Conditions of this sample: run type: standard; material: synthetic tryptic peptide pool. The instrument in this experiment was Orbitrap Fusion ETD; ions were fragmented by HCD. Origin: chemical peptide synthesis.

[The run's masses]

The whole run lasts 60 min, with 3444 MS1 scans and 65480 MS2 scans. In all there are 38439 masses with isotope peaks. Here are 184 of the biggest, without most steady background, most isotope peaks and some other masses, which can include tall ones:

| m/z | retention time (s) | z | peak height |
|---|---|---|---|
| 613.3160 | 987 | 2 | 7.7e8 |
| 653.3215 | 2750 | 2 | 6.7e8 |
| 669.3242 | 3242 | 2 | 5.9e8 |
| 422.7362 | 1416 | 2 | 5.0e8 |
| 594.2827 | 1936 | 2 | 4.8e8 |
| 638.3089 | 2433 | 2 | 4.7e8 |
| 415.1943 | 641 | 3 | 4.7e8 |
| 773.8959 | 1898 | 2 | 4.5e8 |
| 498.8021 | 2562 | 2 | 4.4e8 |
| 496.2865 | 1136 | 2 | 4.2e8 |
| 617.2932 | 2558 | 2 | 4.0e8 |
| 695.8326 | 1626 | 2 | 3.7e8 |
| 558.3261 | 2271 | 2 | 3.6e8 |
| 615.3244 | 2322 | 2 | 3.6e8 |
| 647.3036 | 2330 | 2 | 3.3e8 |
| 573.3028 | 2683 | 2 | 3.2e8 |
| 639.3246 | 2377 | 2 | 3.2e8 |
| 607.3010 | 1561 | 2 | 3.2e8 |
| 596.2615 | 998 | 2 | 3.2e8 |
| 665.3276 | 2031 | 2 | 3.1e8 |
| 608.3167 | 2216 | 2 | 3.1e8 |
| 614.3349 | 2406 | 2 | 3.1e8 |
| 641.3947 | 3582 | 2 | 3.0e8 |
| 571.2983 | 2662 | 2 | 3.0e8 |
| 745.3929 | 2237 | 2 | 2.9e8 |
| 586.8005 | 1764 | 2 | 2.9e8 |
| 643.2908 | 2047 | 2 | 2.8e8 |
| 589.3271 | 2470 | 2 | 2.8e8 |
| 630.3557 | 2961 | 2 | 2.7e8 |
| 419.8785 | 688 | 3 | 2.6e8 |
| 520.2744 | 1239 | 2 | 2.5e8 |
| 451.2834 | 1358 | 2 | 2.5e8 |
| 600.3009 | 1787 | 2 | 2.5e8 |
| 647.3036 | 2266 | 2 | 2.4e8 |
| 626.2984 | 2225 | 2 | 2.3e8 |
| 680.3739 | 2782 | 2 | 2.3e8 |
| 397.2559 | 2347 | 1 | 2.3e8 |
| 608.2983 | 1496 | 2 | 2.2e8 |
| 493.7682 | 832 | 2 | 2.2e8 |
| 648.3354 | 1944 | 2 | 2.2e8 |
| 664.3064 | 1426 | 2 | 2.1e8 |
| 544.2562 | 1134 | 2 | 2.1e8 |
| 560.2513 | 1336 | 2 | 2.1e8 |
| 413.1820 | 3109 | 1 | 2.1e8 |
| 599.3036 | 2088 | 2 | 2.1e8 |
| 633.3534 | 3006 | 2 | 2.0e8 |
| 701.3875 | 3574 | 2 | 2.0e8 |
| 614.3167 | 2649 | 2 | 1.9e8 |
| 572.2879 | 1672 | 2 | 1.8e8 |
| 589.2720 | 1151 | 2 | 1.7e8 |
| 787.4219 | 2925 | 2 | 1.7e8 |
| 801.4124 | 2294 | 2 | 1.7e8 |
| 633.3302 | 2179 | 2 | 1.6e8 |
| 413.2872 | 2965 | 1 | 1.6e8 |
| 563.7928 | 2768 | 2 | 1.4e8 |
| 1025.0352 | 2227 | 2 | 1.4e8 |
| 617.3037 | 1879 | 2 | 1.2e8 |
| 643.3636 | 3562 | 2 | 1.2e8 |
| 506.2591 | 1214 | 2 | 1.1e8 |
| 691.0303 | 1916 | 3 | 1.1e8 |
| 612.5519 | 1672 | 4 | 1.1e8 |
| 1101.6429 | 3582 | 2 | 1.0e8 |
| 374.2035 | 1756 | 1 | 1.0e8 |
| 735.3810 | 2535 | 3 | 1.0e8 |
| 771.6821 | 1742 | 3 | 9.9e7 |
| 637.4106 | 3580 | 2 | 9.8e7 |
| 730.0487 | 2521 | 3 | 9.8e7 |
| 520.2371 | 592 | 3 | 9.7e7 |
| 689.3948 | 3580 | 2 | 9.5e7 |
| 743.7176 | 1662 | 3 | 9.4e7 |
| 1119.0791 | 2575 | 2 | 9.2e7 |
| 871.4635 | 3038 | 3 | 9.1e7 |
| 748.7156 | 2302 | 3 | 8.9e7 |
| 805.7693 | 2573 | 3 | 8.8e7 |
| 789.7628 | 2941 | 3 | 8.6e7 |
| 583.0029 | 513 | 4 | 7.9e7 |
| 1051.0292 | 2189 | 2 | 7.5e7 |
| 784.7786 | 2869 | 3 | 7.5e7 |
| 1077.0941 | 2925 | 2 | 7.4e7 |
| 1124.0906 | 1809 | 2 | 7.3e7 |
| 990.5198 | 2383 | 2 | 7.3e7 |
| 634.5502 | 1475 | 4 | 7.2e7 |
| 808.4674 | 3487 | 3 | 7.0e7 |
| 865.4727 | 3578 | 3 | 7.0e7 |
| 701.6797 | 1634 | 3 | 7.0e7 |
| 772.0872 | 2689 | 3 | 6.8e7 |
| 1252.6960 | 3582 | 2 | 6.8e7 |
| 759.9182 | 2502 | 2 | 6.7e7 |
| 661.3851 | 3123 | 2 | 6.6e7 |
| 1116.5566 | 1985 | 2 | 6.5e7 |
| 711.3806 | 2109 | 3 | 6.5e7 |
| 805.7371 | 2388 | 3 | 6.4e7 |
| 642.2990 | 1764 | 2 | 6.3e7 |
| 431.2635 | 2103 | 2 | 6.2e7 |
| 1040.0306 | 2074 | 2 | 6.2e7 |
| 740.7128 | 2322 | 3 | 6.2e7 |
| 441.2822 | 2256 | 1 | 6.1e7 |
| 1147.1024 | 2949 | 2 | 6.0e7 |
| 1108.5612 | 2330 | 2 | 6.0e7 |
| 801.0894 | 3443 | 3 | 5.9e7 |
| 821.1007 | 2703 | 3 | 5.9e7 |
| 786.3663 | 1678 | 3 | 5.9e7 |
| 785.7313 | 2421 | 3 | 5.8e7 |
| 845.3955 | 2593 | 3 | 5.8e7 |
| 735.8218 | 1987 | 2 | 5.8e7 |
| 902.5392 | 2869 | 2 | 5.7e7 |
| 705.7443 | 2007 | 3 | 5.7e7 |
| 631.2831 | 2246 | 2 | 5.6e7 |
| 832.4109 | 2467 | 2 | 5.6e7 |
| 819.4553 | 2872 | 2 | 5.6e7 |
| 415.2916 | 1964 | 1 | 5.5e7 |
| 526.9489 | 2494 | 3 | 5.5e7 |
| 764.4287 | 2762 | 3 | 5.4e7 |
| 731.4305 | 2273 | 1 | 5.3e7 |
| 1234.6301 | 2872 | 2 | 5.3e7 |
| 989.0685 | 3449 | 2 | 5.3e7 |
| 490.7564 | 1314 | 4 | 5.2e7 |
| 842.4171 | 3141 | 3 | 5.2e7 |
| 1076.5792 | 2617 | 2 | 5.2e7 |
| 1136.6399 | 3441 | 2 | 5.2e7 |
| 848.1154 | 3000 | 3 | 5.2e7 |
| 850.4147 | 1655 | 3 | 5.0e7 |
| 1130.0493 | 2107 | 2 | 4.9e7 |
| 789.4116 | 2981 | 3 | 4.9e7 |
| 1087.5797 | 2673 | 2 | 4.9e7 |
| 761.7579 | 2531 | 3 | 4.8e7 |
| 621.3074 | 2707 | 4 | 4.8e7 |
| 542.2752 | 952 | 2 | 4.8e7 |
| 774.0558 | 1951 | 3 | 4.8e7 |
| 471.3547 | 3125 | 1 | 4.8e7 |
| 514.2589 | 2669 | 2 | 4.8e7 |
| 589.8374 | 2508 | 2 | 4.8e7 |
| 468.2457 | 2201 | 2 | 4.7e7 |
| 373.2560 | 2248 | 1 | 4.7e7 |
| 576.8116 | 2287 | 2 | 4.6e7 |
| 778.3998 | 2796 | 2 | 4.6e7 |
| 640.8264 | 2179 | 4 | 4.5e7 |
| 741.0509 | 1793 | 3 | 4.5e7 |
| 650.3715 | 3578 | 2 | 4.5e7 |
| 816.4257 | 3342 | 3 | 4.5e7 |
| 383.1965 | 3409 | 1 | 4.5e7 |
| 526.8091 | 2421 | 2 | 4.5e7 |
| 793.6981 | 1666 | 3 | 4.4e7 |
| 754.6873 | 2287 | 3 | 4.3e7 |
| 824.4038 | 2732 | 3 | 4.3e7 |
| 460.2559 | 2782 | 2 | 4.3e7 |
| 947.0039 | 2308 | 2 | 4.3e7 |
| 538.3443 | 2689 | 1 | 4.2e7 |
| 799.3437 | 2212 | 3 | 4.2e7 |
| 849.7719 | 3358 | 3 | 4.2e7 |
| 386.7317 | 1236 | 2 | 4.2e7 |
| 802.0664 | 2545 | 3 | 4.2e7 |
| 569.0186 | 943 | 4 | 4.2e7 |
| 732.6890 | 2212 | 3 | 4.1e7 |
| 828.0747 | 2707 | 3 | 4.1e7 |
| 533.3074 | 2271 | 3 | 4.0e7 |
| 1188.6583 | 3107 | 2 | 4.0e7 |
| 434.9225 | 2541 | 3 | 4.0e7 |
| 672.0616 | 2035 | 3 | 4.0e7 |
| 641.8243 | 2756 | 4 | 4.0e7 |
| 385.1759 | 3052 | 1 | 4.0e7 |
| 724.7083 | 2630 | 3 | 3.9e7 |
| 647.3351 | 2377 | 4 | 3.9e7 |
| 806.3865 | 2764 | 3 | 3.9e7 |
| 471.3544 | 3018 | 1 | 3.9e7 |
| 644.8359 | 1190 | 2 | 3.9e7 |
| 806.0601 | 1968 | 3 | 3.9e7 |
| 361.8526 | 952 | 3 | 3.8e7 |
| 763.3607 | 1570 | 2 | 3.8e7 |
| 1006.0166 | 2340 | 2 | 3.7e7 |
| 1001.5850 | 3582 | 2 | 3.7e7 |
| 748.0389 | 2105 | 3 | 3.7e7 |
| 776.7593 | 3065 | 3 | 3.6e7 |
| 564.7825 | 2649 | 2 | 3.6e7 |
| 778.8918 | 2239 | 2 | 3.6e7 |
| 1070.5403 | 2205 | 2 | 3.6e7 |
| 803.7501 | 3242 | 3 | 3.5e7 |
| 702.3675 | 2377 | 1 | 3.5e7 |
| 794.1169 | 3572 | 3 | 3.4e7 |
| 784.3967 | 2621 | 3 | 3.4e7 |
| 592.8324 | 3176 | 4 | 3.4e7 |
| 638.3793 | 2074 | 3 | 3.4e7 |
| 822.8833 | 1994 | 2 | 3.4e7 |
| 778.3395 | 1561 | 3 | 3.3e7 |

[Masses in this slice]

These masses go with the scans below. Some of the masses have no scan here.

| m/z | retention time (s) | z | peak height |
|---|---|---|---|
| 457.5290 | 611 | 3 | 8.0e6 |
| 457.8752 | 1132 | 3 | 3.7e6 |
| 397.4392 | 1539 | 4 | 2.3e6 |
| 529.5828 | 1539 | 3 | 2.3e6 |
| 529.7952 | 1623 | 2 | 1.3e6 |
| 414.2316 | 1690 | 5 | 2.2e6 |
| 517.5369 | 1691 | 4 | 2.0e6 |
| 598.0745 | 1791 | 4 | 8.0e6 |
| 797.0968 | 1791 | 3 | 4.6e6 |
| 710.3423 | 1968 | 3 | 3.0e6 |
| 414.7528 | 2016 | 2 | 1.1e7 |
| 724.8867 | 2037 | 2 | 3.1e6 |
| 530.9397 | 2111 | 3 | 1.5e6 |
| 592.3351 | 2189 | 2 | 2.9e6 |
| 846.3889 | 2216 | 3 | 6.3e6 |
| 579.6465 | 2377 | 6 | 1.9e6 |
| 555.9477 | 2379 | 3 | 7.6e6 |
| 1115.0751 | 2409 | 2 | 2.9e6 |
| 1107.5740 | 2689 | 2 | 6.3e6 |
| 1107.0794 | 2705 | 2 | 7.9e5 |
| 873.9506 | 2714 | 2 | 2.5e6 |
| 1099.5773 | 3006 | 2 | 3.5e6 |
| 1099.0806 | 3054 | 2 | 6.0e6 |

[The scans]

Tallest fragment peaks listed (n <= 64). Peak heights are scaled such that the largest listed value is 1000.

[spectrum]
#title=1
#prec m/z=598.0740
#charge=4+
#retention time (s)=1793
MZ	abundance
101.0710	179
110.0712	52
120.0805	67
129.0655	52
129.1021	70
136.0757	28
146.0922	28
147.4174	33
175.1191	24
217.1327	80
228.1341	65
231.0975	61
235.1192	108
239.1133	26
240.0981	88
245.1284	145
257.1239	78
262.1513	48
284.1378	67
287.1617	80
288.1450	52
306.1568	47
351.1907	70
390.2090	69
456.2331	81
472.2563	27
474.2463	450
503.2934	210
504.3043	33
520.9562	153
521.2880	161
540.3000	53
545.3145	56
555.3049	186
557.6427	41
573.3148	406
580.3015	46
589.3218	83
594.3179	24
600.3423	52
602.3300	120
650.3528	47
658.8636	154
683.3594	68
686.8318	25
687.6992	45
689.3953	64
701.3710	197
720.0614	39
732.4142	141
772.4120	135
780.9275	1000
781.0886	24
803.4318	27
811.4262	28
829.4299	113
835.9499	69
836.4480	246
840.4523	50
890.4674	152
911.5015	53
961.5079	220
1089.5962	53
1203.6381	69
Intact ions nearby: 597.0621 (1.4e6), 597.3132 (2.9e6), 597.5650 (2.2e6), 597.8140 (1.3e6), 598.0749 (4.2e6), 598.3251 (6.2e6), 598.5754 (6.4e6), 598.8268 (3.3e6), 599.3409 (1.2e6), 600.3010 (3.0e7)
Candidate: HPAPAVQQPFINKASNSVLQSR (secure)
Assignments:
780.93 y14(2+)
474.25 b5
573.31 b6
836.45 y15-NH3(2+)
961.51 y9
503.29 y4
701.37 b7
555.30 b6-H2O
101.07 imm Q
521.29 y14(3+) isotope
658.86 y12(2+)
520.96 y14(3+)
890.47 y8
245.13 y2-NH3
772.41 y14-NH3(2+)
602.33 y11(2+)
829.43 b8
235.12 b2
456.23 b5-H2O
287.16 b6(2+)
257.12 internal QQ
351.19 b7(2+)
390.21 y3
835.95 y15-H2O(2+)
1203.64 y11
683.36 b7-H2O
120.08 imm F
228.13 internal VQ
689.40 y6
545.31 a6
1089.60 y10
110.07 imm H
600.34 internal PFINK
288.15 b3-H2O
262.15 y2
306.16 b3
650.35 y12-NH3(2+)
504.30 y4 isotope
811.43 b8-H2O
472.26 y9-H2O(2+)
803.43 y7
175.12 y1

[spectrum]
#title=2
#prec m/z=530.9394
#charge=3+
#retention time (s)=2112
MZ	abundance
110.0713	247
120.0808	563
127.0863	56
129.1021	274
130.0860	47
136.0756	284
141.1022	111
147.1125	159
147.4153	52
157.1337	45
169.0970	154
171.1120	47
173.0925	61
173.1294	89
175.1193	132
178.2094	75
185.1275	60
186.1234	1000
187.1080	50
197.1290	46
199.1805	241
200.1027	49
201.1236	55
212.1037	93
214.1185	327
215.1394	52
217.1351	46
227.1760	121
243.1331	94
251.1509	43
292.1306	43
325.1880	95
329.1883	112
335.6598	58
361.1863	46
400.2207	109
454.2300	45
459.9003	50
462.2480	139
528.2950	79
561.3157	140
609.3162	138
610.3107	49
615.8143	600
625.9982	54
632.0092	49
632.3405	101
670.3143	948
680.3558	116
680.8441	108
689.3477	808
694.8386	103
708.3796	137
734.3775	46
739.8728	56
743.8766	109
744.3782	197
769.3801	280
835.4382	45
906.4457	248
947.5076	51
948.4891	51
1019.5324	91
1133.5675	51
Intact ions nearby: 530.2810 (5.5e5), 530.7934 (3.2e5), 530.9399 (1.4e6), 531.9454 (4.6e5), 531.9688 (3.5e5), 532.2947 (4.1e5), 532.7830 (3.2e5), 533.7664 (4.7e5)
Candidate: NVFPNLHVPEDRPG (secure)
Assignments:
186.12 a2
670.31 y6
689.35 y12(2+)
615.81 y11(2+)
120.08 imm F
214.12 b2
769.38 y7
906.45 y8
110.07 imm H
561.32 internal PNLHV
462.25 internal PNLH
329.19 y3
680.84 y12-NH3(2+)
325.19 internal PNL
212.10 internal PN
1019.53 y9
173.09 y2
335.66 y6(2+)
1133.57 y10
459.90 y12(3+)
197.13 internal VP
361.19 b3
251.15 internal LH

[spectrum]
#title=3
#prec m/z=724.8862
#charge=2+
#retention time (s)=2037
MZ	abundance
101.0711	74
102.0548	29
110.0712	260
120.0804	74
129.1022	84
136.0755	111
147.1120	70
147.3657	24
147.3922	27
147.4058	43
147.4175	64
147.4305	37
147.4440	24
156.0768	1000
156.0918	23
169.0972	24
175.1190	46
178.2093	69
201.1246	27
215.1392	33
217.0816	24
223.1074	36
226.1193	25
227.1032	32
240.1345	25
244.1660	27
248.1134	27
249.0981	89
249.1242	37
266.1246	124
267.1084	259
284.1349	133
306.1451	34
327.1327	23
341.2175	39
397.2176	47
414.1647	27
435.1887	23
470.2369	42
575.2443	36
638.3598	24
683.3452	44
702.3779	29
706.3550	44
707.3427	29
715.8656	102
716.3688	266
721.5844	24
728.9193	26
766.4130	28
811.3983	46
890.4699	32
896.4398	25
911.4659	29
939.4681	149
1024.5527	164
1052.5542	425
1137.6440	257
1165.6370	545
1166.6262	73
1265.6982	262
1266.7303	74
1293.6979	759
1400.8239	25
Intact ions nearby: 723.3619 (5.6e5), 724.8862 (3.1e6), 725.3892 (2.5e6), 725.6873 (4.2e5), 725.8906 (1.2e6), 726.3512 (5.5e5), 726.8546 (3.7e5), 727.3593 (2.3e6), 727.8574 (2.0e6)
Candidate: SYYLRGAGALLQH (secure)
Assignments:
156.08 y1
1293.70 b12
1165.64 b11
1052.55 b10
716.37 precursor-NH3(2+)
1265.70 a12
110.07 imm H
267.11 y2-NH3
1137.64 a11
1024.55 a10
939.47 b9
284.13 y2
266.12 y2-H2O
136.08 imm Y
101.07 imm Q
1166.63 b11 isotope
397.22 y3
811.40 b7
683.35 b5
470.24 b9(2+)
223.11 a2
911.47 a9
766.41 y8
414.16 b3
638.36 y6
327.13 internal YY

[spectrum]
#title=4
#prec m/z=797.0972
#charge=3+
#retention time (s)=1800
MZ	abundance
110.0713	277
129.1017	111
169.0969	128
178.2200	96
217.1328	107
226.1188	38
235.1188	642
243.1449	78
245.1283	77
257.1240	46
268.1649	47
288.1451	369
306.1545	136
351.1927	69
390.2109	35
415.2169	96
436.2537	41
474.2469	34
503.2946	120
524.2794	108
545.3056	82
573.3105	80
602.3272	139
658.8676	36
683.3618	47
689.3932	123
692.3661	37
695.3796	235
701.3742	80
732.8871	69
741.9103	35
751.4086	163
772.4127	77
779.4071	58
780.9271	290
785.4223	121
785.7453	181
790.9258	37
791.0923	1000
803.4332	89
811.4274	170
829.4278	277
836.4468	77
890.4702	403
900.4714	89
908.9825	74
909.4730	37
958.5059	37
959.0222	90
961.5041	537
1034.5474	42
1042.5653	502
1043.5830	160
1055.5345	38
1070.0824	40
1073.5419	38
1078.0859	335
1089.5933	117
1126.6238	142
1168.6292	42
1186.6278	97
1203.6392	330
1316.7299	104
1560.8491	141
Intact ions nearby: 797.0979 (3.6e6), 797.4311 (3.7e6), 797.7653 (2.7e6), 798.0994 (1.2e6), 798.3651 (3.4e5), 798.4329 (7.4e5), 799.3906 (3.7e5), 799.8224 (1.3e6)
Same neutral mass as scan 1, in a different charge state and at about the same time. Shared peaks include scan 1's y7, y8, y9, y10, y11, y11(2+), y12(2+) and y14(2+).
Candidate: HPAPAVQQPFINKASNSVLQSR (secure)
Assignments:
791.09 precursor-H2O(3+)
235.12 b2
961.50 y9
1042.57 y19(2+)
890.47 y8
288.15 b3-H2O
1078.09 y20(2+)
1203.64 y11
780.93 y14(2+)
110.07 imm H
829.43 b8
695.38 y19(3+)
811.43 b8-H2O
751.41 y21(3+)
1126.62 y21(2+)
1560.85 y14
602.33 y11(2+)
306.15 b3
169.10 internal PA
689.39 y6
785.42 y7-H2O
503.29 y4
1089.59 y10
524.28 internal PAVQQ
1316.73 y12
1186.63 b11
415.22 b8(2+)
803.43 y7
900.47 y16-NH3(2+)
545.31 y10(2+)
701.37 b7
573.31 b6
243.14 y4-H2O(2+)
245.13 y2-NH3
772.41 y14-NH3(2+)
836.45 y15-NH3(2+)
908.98 y16(2+)
351.19 b7(2+)
683.36 b7-H2O
268.16 internal PAV
257.12 internal QQ
1168.63 b11-H2O
436.25 internal PAPAV
1055.53 b10-H2O
226.12 internal QP
1073.54 b10
958.51 y17(2+)
909.47 b9-NH3
658.87 y12(2+)
390.21 y3
741.91 b14-NH3(2+)
474.25 b5

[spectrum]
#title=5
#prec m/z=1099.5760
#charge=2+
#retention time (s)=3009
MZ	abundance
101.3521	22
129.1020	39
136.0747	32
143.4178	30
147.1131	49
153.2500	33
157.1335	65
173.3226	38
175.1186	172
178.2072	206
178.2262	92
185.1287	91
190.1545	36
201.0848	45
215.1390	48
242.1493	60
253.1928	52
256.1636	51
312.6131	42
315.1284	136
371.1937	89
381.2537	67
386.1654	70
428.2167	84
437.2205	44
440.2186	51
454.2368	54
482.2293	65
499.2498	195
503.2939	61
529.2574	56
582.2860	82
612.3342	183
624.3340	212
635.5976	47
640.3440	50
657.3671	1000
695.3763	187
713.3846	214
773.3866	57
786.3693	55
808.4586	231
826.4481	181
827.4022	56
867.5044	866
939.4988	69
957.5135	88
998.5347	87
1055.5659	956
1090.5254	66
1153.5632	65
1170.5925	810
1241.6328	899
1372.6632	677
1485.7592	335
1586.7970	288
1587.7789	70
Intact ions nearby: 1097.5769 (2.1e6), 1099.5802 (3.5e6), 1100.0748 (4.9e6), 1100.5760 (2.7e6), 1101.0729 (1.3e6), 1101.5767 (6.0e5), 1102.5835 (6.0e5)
Candidate: AIADQLTLMAN(+0.98)GMPLPGGGTLR (probable)
Assignments:
657.37 y7
1055.57 y11
1241.63 y13
867.50 y9
1170.59 y12
1372.66 y14
1485.76 y15
1586.80 y16
808.46 b8-H2O
713.38 b7
499.25 b5
695.38 b7-H2O
612.33 b6
175.12 y1
315.13 internal ADQ
185.13 b2
371.19 b4
957.51 b9
998.53 y10
428.22 internal IADQ
1587.78 y16 isotope
939.50 b9-H2O
157.13 a2
1153.56 y12-NH3
482.23 b5-NH3
503.29 y5
242.15 internal QL
256.16 b3
640.34 y7-NH3
215.14 internal LT

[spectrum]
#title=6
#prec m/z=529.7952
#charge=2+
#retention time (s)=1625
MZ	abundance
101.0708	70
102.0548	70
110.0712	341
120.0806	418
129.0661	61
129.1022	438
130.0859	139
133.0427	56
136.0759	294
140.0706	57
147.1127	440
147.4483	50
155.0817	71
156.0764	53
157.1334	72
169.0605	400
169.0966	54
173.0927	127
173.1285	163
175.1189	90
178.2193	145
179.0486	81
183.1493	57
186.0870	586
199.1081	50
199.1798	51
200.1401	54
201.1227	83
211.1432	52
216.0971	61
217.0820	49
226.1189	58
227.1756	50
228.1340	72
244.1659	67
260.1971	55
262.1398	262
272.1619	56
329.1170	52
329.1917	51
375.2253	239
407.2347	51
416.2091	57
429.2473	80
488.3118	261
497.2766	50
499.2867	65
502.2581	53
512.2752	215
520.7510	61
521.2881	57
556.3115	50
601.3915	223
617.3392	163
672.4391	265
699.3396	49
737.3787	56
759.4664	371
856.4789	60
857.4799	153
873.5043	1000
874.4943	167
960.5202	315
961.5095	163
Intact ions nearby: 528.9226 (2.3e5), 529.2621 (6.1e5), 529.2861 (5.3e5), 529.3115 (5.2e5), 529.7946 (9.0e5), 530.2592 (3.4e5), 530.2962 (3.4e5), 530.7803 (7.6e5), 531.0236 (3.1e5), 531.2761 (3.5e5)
Candidate: GQNSALLIDK (secure)
Assignments:
873.50 y8
186.09 b2
147.11 y1
129.10 y1-H2O
169.06 b2-NH3
759.47 y7
672.44 y6
262.14 y2
488.31 y4
375.23 y3
601.39 y5
874.49 y8 isotope
130.09 y1-NH3
101.07 imm Q
856.48 y8-NH3
521.29 precursor-NH3(2+)
272.16 internal SAL
199.18 internal LL-CO
227.18 internal LL

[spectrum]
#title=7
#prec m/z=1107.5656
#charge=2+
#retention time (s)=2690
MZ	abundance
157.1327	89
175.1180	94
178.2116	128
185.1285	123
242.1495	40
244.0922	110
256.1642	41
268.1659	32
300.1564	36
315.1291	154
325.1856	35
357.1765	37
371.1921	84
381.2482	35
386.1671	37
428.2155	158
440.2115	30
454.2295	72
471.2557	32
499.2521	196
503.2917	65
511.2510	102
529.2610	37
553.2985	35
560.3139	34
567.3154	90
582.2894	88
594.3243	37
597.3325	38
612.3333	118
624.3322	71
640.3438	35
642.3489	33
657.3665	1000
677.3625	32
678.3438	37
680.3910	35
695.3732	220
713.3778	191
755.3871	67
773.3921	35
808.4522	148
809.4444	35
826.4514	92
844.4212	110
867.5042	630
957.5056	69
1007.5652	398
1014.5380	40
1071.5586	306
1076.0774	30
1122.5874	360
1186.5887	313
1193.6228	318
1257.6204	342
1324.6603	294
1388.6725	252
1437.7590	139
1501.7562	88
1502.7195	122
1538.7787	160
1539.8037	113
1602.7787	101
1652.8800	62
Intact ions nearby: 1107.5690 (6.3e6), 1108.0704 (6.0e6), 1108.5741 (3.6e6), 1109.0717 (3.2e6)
Relative to scan 5, this peptide measures about 15.98 Da heavier. The peaks in common include that scan's b5, b6, b7, b9, y1, y5, y7 and y9. Moved by the same mass: that scan's y11 to 1071.56, y12 to 1186.59, y13 to 1257.62, y14 to 1388.67, y15 to 1501.76.
Candidate: AIADQLTLMAN(+0.98)GM(+15.99)PLPGGGTLR (secure)
Assignments:
657.37 y7
867.50 y9
1007.57 y11-CH4SO
1122.59 y12-CH4SO
1257.62 y13
1193.62 y13-CH4SO
1186.59 y12
1071.56 y11
1324.66 y14-CH4SO
1388.67 y14
695.37 b7-H2O
499.25 b5
713.38 b7
1538.78 y16-CH4SO
428.22 internal IADQ
315.13 internal ADQ
808.45 b8-H2O
1437.76 y15-CH4SO
185.13 b2
612.33 b6
1539.80 y16-CH4SO isotope
244.09 internal DQ
1602.78 y16
175.12 y1
157.13 a2
1501.76 y15
371.19 b4
957.51 b9
503.29 y5
256.16 b3
242.15 internal QL
1014.54 y10
357.18 internal DQL
594.32 b6-H2O
300.16 internal IAD
809.44 b8-NH3
325.19 internal LPGG
640.34 y7-NH3
560.31 y6
471.26 a5
268.17 internal LPG

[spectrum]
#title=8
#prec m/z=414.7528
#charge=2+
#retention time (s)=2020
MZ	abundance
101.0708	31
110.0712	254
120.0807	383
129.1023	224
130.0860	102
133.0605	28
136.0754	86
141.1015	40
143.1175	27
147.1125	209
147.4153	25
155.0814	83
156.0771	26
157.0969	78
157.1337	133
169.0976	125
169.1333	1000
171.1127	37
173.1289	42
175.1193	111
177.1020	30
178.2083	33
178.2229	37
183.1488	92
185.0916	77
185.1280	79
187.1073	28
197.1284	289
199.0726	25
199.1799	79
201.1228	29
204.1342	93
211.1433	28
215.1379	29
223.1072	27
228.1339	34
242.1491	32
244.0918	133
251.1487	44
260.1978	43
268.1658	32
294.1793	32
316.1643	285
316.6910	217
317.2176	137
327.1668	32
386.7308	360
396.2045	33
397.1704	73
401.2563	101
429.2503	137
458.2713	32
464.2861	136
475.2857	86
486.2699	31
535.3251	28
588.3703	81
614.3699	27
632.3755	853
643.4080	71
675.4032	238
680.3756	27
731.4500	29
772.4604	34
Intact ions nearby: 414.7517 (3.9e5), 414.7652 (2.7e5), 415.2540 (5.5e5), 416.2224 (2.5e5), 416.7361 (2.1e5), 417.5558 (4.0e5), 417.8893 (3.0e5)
Candidate: PVPAFLGK (secure)
Assignments:
169.13 a2
632.38 y6
120.08 imm F
197.13 b2
316.16 internal PAF
129.10 y1-H2O
316.69 y6(2+)
147.11 y1
317.22 y3
429.25 internal PAFL
464.29 y4
169.10 internal PA
130.09 y1-NH3
204.13 y2
141.10 internal PA-CO
171.11 internal LG
268.17 y5(2+)
294.18 b3
486.27 internal PAFLG
731.45 y7
187.11 y2-NH3
535.33 y5
143.12 internal LG-CO

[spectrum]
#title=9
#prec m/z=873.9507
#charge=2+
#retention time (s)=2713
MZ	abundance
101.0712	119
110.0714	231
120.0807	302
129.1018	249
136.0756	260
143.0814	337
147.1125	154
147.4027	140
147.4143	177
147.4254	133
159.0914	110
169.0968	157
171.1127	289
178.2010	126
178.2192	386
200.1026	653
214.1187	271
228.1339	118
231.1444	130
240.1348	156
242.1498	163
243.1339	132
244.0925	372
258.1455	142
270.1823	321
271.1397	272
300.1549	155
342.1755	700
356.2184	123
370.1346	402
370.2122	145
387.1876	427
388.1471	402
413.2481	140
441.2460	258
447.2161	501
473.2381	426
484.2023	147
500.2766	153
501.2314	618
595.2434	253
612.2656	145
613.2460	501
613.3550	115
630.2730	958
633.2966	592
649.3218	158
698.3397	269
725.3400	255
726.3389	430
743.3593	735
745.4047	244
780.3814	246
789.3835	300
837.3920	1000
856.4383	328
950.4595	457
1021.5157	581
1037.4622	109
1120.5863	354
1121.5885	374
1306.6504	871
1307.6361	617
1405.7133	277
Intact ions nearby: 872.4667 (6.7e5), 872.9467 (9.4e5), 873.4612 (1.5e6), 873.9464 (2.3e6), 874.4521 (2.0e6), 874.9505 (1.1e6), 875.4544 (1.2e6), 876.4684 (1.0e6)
Candidate: AAAQVGEVALGFWGQDK (probable)
Assignments:
837.39 y7
1306.65 y12
342.18 b4
1307.64 y12 isotope
633.30 y5
1021.52 y9
447.22 y4
950.46 y8
1121.59 y10 isotope
1120.59 y10
143.08 b2
120.08 imm F
1405.71 y13
271.14 internal AAQ
214.12 b3
441.25 b5
129.10 y1-H2O
780.38 y6
242.15 internal ALG
300.15 internal EVA
147.11 y1
370.21 internal AAQV
413.25 a5
101.07 imm Q
159.09 imm W

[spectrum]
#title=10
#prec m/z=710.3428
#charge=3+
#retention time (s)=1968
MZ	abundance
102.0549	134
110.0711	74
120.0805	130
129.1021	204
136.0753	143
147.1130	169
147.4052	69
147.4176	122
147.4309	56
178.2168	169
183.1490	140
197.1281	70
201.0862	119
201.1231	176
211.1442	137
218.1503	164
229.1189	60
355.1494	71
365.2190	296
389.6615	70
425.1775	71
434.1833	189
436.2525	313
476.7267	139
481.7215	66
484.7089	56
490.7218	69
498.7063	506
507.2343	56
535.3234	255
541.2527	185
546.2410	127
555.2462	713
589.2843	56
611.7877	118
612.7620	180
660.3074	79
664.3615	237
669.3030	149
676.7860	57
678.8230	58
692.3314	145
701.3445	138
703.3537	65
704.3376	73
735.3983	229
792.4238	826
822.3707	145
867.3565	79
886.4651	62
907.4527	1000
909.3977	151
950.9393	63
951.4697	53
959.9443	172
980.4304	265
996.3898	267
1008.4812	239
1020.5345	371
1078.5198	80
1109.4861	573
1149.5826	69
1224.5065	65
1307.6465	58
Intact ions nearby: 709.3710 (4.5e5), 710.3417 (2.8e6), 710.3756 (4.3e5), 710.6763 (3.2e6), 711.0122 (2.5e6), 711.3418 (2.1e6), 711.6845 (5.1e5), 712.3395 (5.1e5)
Candidate: LPSANHSDSAELDGAEVAFAK (secure)
Assignments:
907.45 y9
792.42 y8
555.25 b11(2+)
1109.49 b11
1020.53 y10
436.25 y4
365.22 y3
980.43 b10
535.32 y5
1008.48 y20(2+)
664.36 y6
735.40 y7
129.10 y1-H2O
201.12 y2-NH3
959.94 y19(2+)
147.11 y1
218.15 y2
909.40 b9
669.30 b13(2+)
822.37 b8
183.15 a2
211.14 b2
102.05 imm E
120.08 imm F
546.24 b11-H2O(2+)
201.09 internal AE
611.79 b12(2+)
110.07 imm H
704.34 precursor-H2O(3+)
490.72 b10(2+)
1149.58 y11
481.72 b10-H2O(2+)
950.94 y19-H2O(2+)
229.12 internal LD
1307.65 y13
507.23 internal PSANH

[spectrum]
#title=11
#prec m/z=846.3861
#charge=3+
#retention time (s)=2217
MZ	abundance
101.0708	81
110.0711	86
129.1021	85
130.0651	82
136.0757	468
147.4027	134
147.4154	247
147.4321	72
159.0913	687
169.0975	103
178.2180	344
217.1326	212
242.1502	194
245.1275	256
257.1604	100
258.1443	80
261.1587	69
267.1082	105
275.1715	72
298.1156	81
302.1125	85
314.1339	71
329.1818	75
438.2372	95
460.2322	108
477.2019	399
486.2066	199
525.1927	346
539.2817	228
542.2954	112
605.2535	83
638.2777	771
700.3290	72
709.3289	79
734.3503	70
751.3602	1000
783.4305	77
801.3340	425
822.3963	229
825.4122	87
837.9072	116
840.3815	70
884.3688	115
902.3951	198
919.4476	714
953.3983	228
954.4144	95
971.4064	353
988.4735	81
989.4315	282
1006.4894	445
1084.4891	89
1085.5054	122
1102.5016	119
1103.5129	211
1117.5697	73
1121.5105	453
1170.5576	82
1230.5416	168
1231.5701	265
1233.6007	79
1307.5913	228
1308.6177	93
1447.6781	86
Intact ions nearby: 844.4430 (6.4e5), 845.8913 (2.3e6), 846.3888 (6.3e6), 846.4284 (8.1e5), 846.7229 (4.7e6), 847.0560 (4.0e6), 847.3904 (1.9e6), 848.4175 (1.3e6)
Candidate: HEEEIYTSLQWDSPAPDTYQK (secure)
Assignments:
751.36 y6
638.28 b5
919.45 y8
159.09 imm W
136.08 imm Y
1121.51 y10
1006.49 y9
801.33 b6
477.20 internal PDTY
971.41 b8-H2O
525.19 b4
989.43 b8
822.40 y7
539.28 y4
1307.59 y11
1103.51 y10-H2O
486.21 b8-H2O(2+)
902.40 b7
242.15 internal LQ
1102.50 b9
884.37 b7-H2O
460.23 y8(2+)
267.11 b2
169.10 internal PA
257.16 y2-H2O
438.24 y3
1084.49 b9-H2O
110.07 imm H
129.10 y1-H2O
302.11 internal WD
605.25 internal PDTYQ
101.07 imm Q
988.47 y9-H2O
258.14 y2-NH3
709.33 y12-H2O(2+)
329.18 internal SLQ
275.17 y2
314.13 internal PDT
840.38 precursor-H2O(3+)

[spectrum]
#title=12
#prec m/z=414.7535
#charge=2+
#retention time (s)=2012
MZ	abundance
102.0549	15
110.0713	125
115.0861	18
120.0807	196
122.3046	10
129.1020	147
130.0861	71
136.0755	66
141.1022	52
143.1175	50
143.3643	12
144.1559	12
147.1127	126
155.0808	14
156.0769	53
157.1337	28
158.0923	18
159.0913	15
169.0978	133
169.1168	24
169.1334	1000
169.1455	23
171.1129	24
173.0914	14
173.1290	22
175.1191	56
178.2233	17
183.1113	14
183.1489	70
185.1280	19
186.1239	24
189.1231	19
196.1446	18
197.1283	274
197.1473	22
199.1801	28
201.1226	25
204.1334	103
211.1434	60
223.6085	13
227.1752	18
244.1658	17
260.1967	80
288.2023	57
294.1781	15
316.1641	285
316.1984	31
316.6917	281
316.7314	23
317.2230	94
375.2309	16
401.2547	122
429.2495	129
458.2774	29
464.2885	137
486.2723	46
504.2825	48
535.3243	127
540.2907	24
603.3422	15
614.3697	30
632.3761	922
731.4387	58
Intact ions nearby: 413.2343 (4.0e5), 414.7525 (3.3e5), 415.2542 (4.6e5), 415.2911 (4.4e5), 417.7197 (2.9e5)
Same precursor as scan 8 and at about the same time. Shared peaks include scan 8's y1, y2, y3, y4, y5, y6, y6(2+) and y7.
Candidate: PVPAFLGK (secure)
Assignments:
169.13 a2
632.38 y6
316.16 internal PAF
316.69 y6(2+)
197.13 b2
120.08 imm F
129.10 y1-H2O
464.29 y4
169.10 internal PA
429.25 internal PAFL
535.32 y5
147.11 y1
204.13 y2
317.22 y3
130.09 y1-NH3
731.44 y7
141.10 internal PA-CO
143.12 internal LG-CO
486.27 internal PAFLG
186.12 y2-H2O
171.11 internal LG
294.18 b3

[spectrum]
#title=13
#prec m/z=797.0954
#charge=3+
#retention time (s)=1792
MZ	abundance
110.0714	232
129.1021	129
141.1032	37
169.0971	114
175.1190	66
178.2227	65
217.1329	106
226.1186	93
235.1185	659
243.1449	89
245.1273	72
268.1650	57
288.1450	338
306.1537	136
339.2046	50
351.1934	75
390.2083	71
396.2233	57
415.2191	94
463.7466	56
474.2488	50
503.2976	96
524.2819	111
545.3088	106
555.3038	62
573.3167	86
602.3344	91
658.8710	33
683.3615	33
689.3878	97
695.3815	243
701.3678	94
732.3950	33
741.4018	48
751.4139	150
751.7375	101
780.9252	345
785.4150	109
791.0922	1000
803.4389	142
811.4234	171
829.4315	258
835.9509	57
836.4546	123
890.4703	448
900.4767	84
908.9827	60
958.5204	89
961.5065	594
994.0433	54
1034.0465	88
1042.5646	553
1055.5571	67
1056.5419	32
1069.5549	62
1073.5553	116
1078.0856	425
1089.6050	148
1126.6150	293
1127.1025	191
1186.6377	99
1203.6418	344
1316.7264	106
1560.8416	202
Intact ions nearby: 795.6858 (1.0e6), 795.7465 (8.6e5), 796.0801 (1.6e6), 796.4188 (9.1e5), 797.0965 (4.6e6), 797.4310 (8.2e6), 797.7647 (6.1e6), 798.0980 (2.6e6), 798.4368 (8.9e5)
Same neutral mass as scan 1, in a different charge state and at about the same time. Recurring here: that scan's y7, y8, y9, y10, y11, y11(2+), y12(2+) and y14(2+).
Candidate: HPAPAVQQPFINKASNSVLQSR (secure)
Assignments:
791.09 precursor-H2O(3+)
235.12 b2
961.51 y9
1042.56 y19(2+)
890.47 y8
1078.09 y20(2+)
780.93 y14(2+)
1203.64 y11
288.15 b3-H2O
1126.62 y21(2+)
829.43 b8
695.38 y19(3+)
110.07 imm H
1560.84 y14
1127.10 y21(2+) isotope
811.42 b8-H2O
751.41 y21(3+)
1089.61 y10
803.44 y7
306.15 b3
836.45 y15-NH3(2+)
1073.56 b10
169.10 internal PA
524.28 internal PAVQQ
785.42 y7-H2O
545.31 y10(2+)
1316.73 y12
751.74 y21(3+) isotope
1186.64 b11
689.39 y6
503.30 y4
701.37 b7
415.22 b8(2+)
226.12 internal QP
602.33 y11(2+)
243.14 y4-H2O(2+)
958.52 y17(2+)
1034.05 y19-NH3(2+)
573.32 b6
900.48 y16-NH3(2+)
351.19 b7(2+)
245.13 y2-NH3
390.21 y3
1055.56 b10-H2O
175.12 y1
555.30 b6-H2O
1069.55 y20-NH3(2+)
908.98 y16(2+)
268.17 internal PAV
396.22 internal PAVQ
835.95 y15-H2O(2+)
463.75 b9(2+)
994.04 y18(2+)
474.25 b5
339.20 internal APAV
741.40 b14-H2O(2+)
141.10 internal PA-CO
683.36 b7-H2O
658.87 y12(2+)
732.40 y13(2+)
1056.54 b10-NH3

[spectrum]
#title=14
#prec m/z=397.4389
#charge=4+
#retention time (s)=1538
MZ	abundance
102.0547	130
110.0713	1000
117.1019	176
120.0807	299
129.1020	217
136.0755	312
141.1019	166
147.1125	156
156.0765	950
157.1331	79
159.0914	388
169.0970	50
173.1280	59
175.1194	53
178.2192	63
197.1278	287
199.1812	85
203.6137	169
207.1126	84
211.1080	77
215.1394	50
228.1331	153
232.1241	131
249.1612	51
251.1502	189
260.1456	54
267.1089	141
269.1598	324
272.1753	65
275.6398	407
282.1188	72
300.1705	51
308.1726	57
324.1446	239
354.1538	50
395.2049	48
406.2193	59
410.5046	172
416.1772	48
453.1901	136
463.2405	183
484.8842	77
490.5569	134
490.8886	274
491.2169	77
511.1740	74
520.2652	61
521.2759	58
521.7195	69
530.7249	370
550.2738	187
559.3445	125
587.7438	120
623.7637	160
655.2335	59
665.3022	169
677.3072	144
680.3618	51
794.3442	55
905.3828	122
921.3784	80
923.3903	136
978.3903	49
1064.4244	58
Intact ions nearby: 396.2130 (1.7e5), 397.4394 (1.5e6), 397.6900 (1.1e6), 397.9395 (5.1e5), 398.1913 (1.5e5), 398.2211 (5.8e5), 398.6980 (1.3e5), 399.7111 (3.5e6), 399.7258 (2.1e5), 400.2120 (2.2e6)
Candidate: VQLWHEEDSGHLH (secure)
Assignments:
110.07 imm H
156.08 y1
275.64 y5(2+)
159.09 imm W
530.72 y9(2+)
269.16 y2
136.08 y3(3+)
324.14 y6-H2O(2+)
251.15 y2-H2O
550.27 y5
463.24 y4
203.61 y3(2+)
665.30 y6
623.76 y10(2+)
228.13 b2
267.11 internal HE
923.39 y8
453.19 y8-H2O(2+)
232.12 y4(2+)
102.05 imm E
211.11 b2-NH3
511.17 internal HEED
282.12 internal SGH
521.72 y9-H2O(2+)
272.18 internal LW-CO
406.22 y3
308.17 internal GHL
794.34 y7
300.17 internal LW
354.15 y9(3+)
395.20 internal SGHL
416.18 y10(3+)

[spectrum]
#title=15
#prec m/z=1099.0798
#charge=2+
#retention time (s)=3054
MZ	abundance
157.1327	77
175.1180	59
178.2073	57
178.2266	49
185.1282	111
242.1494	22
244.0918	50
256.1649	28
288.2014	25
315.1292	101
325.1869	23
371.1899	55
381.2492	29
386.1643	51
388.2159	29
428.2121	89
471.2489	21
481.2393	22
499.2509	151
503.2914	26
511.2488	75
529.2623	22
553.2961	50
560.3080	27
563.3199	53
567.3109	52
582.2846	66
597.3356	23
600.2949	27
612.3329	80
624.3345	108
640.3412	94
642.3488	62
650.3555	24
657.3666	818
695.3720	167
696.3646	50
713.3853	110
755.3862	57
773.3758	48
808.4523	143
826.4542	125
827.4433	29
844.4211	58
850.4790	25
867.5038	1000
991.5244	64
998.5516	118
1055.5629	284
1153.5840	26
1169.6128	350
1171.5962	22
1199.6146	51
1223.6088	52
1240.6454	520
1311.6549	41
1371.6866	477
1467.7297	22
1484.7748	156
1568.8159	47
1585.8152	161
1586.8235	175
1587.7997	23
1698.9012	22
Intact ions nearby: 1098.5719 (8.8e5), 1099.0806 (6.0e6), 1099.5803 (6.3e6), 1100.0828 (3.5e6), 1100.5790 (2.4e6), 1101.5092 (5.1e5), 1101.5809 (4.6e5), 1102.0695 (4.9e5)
Against scan 5, this peptide measures about 0.99 Da lighter. Shared peaks include that scan's b6, b7, y1, y5, y7, y9, y10 and y11. Shifted by that mass: scan 5's y12 to 1169.61, y13 to 1240.65, y14 to 1371.69, y15 to 1484.77, y16 to 1585.82.
Candidate: AIADQLTLMANGMPLPGGGTLR (secure)
Assignments:
867.50 y9
657.37 y7
1240.65 y13
1371.69 y14
1169.61 y12
1055.56 y11
1586.82 y16 isotope
695.37 b7-H2O
1585.82 y16
1484.77 y15
499.25 b5
808.45 b8-H2O
826.45 b8
998.55 y10
185.13 b2
713.39 b7
315.13 internal ADQ
640.34 y7-NH3
428.21 internal IADQ
612.33 b6
157.13 a2
175.12 y1
371.19 b4
1223.61 y13-NH3
1199.61 b12
244.09 internal DQ
696.36 b7-NH3
256.16 b3
560.31 y6
503.29 y5
850.48 y9-NH3
288.20 y2
325.19 internal LPGG
1698.90 y17
481.24 b5-H2O
1171.60 a12
242.15 internal QL
1467.73 y15-NH3
471.25 a5

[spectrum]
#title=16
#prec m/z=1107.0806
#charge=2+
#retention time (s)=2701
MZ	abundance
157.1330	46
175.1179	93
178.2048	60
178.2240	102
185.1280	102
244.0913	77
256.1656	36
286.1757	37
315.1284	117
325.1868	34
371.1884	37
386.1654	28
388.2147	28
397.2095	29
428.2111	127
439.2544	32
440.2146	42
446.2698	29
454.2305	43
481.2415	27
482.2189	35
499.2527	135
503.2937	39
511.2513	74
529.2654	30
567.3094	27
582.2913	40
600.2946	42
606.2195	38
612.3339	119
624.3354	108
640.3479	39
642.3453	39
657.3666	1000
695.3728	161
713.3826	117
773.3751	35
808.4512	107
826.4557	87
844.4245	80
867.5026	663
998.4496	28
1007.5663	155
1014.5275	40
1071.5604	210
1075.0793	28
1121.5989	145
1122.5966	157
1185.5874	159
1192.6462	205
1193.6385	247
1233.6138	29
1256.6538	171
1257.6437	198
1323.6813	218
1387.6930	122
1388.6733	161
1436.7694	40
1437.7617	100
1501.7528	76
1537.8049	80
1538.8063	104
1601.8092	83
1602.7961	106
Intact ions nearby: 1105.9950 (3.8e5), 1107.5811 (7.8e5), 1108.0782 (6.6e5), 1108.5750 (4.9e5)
Against scan 7, the neutral mass is about 0.97 Da lighter. The peaks in common include that scan's b6, b7, y1, y5, y7, y9, y10 and y11. Shifted by that mass: scan 7's y13 to 1256.65, y14 to 1387.69, y16 to 1601.81.
Candidate: AIADQLTLMANGM(+15.99)PLPGGGTLR (secure)
Assignments:
657.37 y7
867.50 y9
1193.64 y13-CH4SO isotope
1323.68 y14-CH4SO
1071.56 y11
1192.65 y13-CH4SO
1257.64 y13 isotope
1256.65 y13
695.37 b7-H2O
1388.67 y14 isotope
1185.59 y12
1122.60 y12-CH4SO isotope
1007.57 y11-CH4SO
1121.60 y12-CH4SO
499.25 b5
428.21 internal IADQ
1387.69 y14
612.33 b6
713.38 b7
315.13 internal ADQ
808.45 b8-H2O
1602.80 y16 isotope
1538.81 y16-CH4SO isotope
185.13 b2
175.12 y1
826.46 b8
1601.81 y16
1537.80 y16-CH4SO
244.09 internal DQ
157.13 a2
1014.53 y10
1436.77 y15-CH4SO
503.29 y5
640.35 y7-NH3
371.19 b4
256.17 b3
482.22 b5-NH3
325.19 internal LPGG
446.27 y4
1075.08 precursor-CH4SO(2+)
481.24 b5-H2O

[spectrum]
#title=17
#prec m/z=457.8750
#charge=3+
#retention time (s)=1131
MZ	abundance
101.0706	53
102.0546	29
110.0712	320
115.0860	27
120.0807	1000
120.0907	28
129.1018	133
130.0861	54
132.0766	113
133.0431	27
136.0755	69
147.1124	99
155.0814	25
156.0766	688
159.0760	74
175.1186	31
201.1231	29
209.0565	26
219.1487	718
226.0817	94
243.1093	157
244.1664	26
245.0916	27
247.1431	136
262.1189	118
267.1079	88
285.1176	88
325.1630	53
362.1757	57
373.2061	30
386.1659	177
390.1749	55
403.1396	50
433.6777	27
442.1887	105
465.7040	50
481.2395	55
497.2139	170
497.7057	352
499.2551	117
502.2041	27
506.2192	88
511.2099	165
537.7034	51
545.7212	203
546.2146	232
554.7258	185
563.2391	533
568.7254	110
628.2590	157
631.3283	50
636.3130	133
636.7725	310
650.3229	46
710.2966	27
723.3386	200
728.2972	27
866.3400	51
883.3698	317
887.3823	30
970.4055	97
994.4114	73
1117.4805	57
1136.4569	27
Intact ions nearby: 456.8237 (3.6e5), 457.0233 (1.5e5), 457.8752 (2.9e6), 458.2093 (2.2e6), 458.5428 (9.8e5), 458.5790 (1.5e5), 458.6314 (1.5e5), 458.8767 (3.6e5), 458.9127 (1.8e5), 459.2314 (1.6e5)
Candidate: VFNQC(+57.02)SHLTEH (secure)
Assignments:
120.08 imm F
219.15 a2
156.08 y1
563.24 y9(2+)
497.71 y8-NH3(2+)
110.07 imm H
883.37 y7
636.77 y10(2+)
723.34 y6
554.73 y9-NH3(2+)
386.17 y3
497.21 y8-H2O(2+)
243.11 internal NQ
628.26 y10-NH3(2+)
247.14 b2
636.31 y5
262.12 internal FN
499.26 y4
442.19 y7(2+)
285.12 y2
506.22 y8(2+)
267.11 y2-H2O
994.41 y8-NH3
362.18 y6(2+)
390.17 internal FNQ
481.24 y4-H2O
101.07 imm Q
403.14 internal NQC(+57.02)
102.05 imm E
133.04 imm C(cam)

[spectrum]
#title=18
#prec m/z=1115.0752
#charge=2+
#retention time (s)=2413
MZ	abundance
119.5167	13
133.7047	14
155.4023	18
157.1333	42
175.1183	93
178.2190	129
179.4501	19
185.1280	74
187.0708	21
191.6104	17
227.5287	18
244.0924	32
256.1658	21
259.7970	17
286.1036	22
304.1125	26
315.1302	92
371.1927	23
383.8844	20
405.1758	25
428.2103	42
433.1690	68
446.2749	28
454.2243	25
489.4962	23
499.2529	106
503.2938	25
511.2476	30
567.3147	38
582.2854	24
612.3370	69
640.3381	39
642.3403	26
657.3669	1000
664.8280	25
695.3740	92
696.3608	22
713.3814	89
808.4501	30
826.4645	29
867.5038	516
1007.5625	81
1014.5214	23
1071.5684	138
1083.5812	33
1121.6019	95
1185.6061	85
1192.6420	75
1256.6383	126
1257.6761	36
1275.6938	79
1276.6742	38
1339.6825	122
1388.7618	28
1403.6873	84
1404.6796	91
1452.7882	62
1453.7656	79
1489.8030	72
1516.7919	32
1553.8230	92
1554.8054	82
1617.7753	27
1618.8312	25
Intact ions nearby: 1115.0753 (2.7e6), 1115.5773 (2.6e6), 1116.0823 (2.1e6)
Against scan 16, this peptide measures about 15.99 Da heavier. The peaks in common include scan 16's y4, y5, y7, y9, y10, y11, y12 and y13. Moved by the same mass: scan 16's y14 to 1403.69.
Candidate: AIADQLTLM(+15.99)ANGM(+15.99)PLPGGGTLR (secure)
Assignments:
657.37 y7
867.50 y9
1071.57 y11
1256.64 y13
1339.68 y14-CH4SO
499.25 b5
1121.60 y12-CH4SO
175.12 y1
1553.82 y16-CH4SO
315.13 internal ADQ
695.37 b7-H2O
1404.68 y14 isotope
713.38 b7
1185.61 y12
1403.69 y14
1554.81 y16-CH4SO isotope
1007.56 y11-CH4SO
1192.64 y13-CH4SO
185.13 b2
612.34 b6
157.13 a2
428.21 internal IADQ
640.34 y7-NH3
244.09 internal DQ
808.45 b8-H2O
826.46 b8
446.27 y4
503.29 y5
1014.52 y10
371.19 b4
696.36 b7-NH3
256.17 b3
187.07 internal AD

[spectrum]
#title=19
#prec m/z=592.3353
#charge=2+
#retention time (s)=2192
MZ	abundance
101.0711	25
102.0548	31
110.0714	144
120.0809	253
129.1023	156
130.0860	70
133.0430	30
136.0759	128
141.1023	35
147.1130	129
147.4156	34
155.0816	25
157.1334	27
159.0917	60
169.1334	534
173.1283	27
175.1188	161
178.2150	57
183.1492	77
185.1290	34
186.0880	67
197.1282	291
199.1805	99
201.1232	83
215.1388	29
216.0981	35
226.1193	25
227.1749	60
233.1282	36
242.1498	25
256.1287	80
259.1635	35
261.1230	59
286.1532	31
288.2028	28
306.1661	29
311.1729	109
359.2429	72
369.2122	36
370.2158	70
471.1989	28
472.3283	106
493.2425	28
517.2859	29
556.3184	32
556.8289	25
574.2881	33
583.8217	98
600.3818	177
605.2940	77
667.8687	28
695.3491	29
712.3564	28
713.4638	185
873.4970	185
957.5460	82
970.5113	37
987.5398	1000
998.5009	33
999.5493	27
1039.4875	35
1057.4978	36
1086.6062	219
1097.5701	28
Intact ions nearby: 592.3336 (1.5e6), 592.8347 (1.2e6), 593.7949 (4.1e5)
Candidate: PVNC(+57.02)LQIALR (secure)
Assignments:
987.54 y8
169.13 a2
197.13 b2
1086.61 y9
713.46 y6
873.50 y7
600.38 y5
175.12 y1
311.17 b3
472.33 y4
583.82 precursor-NH3(2+)
359.24 y3
970.51 y8-NH3
185.13 internal IA
133.04 imm C(cam)
288.20 y2
471.20 b4
157.13 internal IA-CO
242.15 internal LQ
101.07 imm Q

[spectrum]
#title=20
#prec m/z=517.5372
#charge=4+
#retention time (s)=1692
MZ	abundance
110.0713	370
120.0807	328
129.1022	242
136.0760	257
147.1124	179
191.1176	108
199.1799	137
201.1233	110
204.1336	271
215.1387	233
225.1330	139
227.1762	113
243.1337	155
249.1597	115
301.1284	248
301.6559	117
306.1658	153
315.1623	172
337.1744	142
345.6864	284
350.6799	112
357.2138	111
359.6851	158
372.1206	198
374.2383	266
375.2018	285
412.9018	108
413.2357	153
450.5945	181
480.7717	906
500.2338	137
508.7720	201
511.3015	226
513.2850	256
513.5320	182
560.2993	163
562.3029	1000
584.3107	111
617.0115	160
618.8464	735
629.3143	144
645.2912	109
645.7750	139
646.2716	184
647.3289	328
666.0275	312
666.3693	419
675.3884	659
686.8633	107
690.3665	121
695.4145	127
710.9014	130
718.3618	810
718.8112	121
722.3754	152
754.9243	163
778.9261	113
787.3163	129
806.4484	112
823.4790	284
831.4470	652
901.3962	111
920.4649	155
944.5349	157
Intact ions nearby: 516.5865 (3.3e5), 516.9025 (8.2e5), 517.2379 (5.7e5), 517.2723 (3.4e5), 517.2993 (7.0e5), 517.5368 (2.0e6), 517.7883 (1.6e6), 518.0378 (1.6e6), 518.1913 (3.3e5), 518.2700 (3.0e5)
Candidate: AFRGQSALIYHQAIHGIGK (secure)
Assignments:
562.30 y10(2+)
480.77 y9(2+)
718.36 b7
618.85 y11(2+)
675.39 y12(2+)
831.45 b8
666.37 y18(3+) isotope
110.07 imm H
120.08 imm F
647.33 b6
666.03 y18(3+)
823.48 y8
204.13 y2
374.24 y4
136.08 imm Y
513.29 precursor-NH3(4+)
301.13 internal YH
129.10 y1-H2O
511.30 y5
513.53 precursor-NH3(4+) isotope
450.59 y12(3+)
147.11 y1
315.16 b6-H2O(2+)
560.30 b5
617.01 y17(3+)
359.69 b7(2+)
944.53 b9
413.24 y11(3+) isotope
722.38 b13(2+)
629.31 b6-H2O
199.18 internal LI-CO
710.90 y13(2+)
695.41 y7
690.37 a7
227.18 internal LI
778.93 b14(2+)
350.68 b7-H2O(2+)
806.45 y8-NH3
584.31 b16(3+)
412.90 y11(3+)
191.12 a2
686.86 b12(2+)

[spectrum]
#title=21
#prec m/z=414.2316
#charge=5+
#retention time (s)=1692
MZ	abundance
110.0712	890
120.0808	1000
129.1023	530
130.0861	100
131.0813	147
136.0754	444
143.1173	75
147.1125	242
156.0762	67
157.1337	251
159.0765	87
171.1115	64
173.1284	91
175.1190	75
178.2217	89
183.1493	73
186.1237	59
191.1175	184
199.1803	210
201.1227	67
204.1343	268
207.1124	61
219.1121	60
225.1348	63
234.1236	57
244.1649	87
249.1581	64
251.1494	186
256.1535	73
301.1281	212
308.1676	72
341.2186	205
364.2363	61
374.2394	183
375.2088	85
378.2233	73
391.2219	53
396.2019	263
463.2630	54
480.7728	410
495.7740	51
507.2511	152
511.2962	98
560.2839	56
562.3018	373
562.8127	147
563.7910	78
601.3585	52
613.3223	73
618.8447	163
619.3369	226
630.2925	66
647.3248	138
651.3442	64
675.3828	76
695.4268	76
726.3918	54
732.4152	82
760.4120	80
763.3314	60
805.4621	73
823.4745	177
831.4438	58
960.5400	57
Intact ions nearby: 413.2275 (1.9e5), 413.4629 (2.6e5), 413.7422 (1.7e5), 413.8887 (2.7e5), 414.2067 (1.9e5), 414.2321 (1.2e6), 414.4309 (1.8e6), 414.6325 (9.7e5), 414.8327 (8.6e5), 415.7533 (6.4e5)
The same neutral mass as scan 20, in a different charge state and at about the same time. Shared peaks include that scan's y4, y5, y7, y8, y9(2+), y10(2+), y11(2+) and y12(2+).
Candidate: AFRGQSALIYHQAIHGIGK (secure)
Assignments:
120.08 imm F
110.07 imm H
129.10 y1-H2O
136.08 imm Y
480.77 y9(2+)
562.30 y10(2+)
204.13 y2
147.11 y1
619.34 a6
301.13 internal YH
251.15 internal IH
191.12 a2
374.24 y4
823.47 y8
618.84 y11(2+)
131.08 internal SA-CO
562.81 y10(2+) isotope
647.32 b6
130.09 y1-NH3
511.30 y5
159.08 internal SA
375.21 b3
695.43 y7
675.38 y12(2+)
143.12 internal GI-CO
256.15 y5(2+)
308.17 internal IHG
630.29 b6-NH3
171.11 internal GI
219.11 b2
186.12 y2-H2O
831.44 b8
960.54 y9
560.28 b5

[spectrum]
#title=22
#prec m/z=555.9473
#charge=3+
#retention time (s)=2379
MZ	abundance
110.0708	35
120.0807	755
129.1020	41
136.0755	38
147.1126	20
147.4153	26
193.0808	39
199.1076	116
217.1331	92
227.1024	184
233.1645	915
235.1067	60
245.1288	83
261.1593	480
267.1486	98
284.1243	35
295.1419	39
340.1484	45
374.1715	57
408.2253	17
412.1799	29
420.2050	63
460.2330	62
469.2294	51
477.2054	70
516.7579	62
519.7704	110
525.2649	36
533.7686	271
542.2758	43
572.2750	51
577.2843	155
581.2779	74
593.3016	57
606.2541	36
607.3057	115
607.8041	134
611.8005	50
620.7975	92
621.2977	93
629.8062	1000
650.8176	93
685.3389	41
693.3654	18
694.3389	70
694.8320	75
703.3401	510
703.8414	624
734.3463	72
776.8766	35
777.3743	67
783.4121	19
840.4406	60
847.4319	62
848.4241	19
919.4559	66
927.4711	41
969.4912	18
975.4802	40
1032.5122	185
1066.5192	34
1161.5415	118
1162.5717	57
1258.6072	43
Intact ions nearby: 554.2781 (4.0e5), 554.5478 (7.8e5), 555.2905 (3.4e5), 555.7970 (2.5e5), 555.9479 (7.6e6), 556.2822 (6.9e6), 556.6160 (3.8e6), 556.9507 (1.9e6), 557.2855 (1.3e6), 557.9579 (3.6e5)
Candidate: LFFPEGGALKEHFSS (secure)
Assignments:
629.81 y12(2+)
233.16 a2
120.08 imm F
703.84 y13(2+) isotope
703.34 y13(2+)
261.16 b2
1032.51 y10
227.10 internal PE
1161.54 y11
199.11 internal PE-CO
267.15 internal FF-CO
621.30 y12-NH3(2+)
620.80 y12-H2O(2+)
217.13 internal FP-CO
245.13 internal FP
694.83 y13-NH3(2+)
581.28 y11(2+)
734.35 y6
694.34 y13-H2O(2+)
477.21 y4
420.21 y12(3+)
516.76 y10(2+)
847.43 y7
235.11 internal FS
374.17 internal FPE
469.23 y13(3+)
572.28 y11-H2O(2+)
340.15 y3
542.28 internal KEHF
1258.61 y12
975.48 y9
193.08 y2
295.14 internal FF
606.25 y5
525.26 internal PEGGAL
284.12 internal PEG
776.88 y14(2+)
110.07 imm H
412.18 internal PEGGA
848.42 y7 isotope
408.23 b3

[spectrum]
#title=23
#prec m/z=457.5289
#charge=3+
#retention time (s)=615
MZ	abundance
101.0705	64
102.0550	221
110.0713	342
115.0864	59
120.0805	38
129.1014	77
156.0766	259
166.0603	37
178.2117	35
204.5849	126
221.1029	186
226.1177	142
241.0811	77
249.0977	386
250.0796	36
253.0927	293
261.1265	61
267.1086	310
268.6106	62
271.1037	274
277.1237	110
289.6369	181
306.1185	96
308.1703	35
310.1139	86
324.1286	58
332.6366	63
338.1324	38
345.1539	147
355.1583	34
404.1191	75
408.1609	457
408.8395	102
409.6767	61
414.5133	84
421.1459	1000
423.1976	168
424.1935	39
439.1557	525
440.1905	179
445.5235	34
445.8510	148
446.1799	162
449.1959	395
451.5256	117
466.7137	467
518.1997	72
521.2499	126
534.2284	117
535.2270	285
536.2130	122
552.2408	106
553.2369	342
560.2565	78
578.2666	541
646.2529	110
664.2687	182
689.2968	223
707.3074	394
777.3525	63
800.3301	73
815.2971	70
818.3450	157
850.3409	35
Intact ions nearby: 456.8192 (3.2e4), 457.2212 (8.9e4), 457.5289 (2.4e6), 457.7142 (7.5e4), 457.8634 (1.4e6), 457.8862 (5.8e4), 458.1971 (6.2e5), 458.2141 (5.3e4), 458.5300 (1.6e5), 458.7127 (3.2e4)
Candidate: EHGDPQEGLHDH (secure)
Assignments:
421.15 b4-H2O
578.27 y5
439.16 b4
466.71 y8(2+)
408.16 y3
707.31 y6
249.10 b2-H2O
110.07 imm H
267.11 b2
253.09 y2-H2O
271.10 y2
156.08 y1
689.30 y6-H2O
102.06 a1
664.27 b6
289.64 y5(2+)
423.20 internal GLHD
818.35 y7-NH3
345.15 y6-H2O(2+)
226.12 internal PQ
521.25 y4
204.58 y3(2+)
536.21 b5
451.53 precursor-H2O(3+)
646.25 b6-H2O
306.12 b3-H2O
310.11 internal HGD
414.51 y11(3+)
560.26 y5-H2O
518.20 b5-H2O
101.07 imm Q
332.64 b6(2+)
268.61 b5(2+)
261.13 y4(2+)
409.68 y7-NH3(2+)
324.13 b3
424.19 internal GLHD isotope
308.17 internal GLH
850.34 b8
355.16 internal PQE

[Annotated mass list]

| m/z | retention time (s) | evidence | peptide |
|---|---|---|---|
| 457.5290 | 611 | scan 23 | EHGDPQEGLHDH |
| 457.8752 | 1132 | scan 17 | VFNQC(+57.02)SHLTEH |
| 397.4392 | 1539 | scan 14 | VQLWHEEDSGHLH |
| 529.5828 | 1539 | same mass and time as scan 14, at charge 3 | VQLWHEEDSGHLH |
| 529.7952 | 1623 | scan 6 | GQNSALLIDK |
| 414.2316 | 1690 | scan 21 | AFRGQSALIYHQAIHGIGK |
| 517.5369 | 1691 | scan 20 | AFRGQSALIYHQAIHGIGK |
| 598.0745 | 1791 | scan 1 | HPAPAVQQPFINKASNSVLQSR |
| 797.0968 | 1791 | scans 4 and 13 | HPAPAVQQPFINKASNSVLQSR |
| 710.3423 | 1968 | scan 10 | LPSANHSDSAELDGAEVAFAK |
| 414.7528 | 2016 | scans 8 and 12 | PVPAFLGK |
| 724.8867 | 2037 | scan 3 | SYYLRGAGALLQH |
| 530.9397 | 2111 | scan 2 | NVFPNLHVPEDRPG |
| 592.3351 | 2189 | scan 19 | PVNC(+57.02)LQIALR |
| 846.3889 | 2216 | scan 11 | HEEEIYTSLQWDSPAPDTYQK |
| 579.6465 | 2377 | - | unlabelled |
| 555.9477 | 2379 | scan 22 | LFFPEGGALKEHFSS |
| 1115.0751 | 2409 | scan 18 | AIADQLTLM(+15.99)ANGM(+15.99)PLPGGGTLR |
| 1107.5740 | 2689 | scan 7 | AIADQLTLMAN(+0.98)GM(+15.99)PLPGGGTLR |
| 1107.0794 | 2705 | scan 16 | AIADQLTLMANGM(+15.99)PLPGGGTLR |
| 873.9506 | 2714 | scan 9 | AAAQVGEVALGFWGQDK |
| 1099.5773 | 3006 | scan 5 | AIADQLTLMAN(+0.98)GMPLPGGGTLR |
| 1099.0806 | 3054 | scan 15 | AIADQLTLMANGMPLPGGGTLR |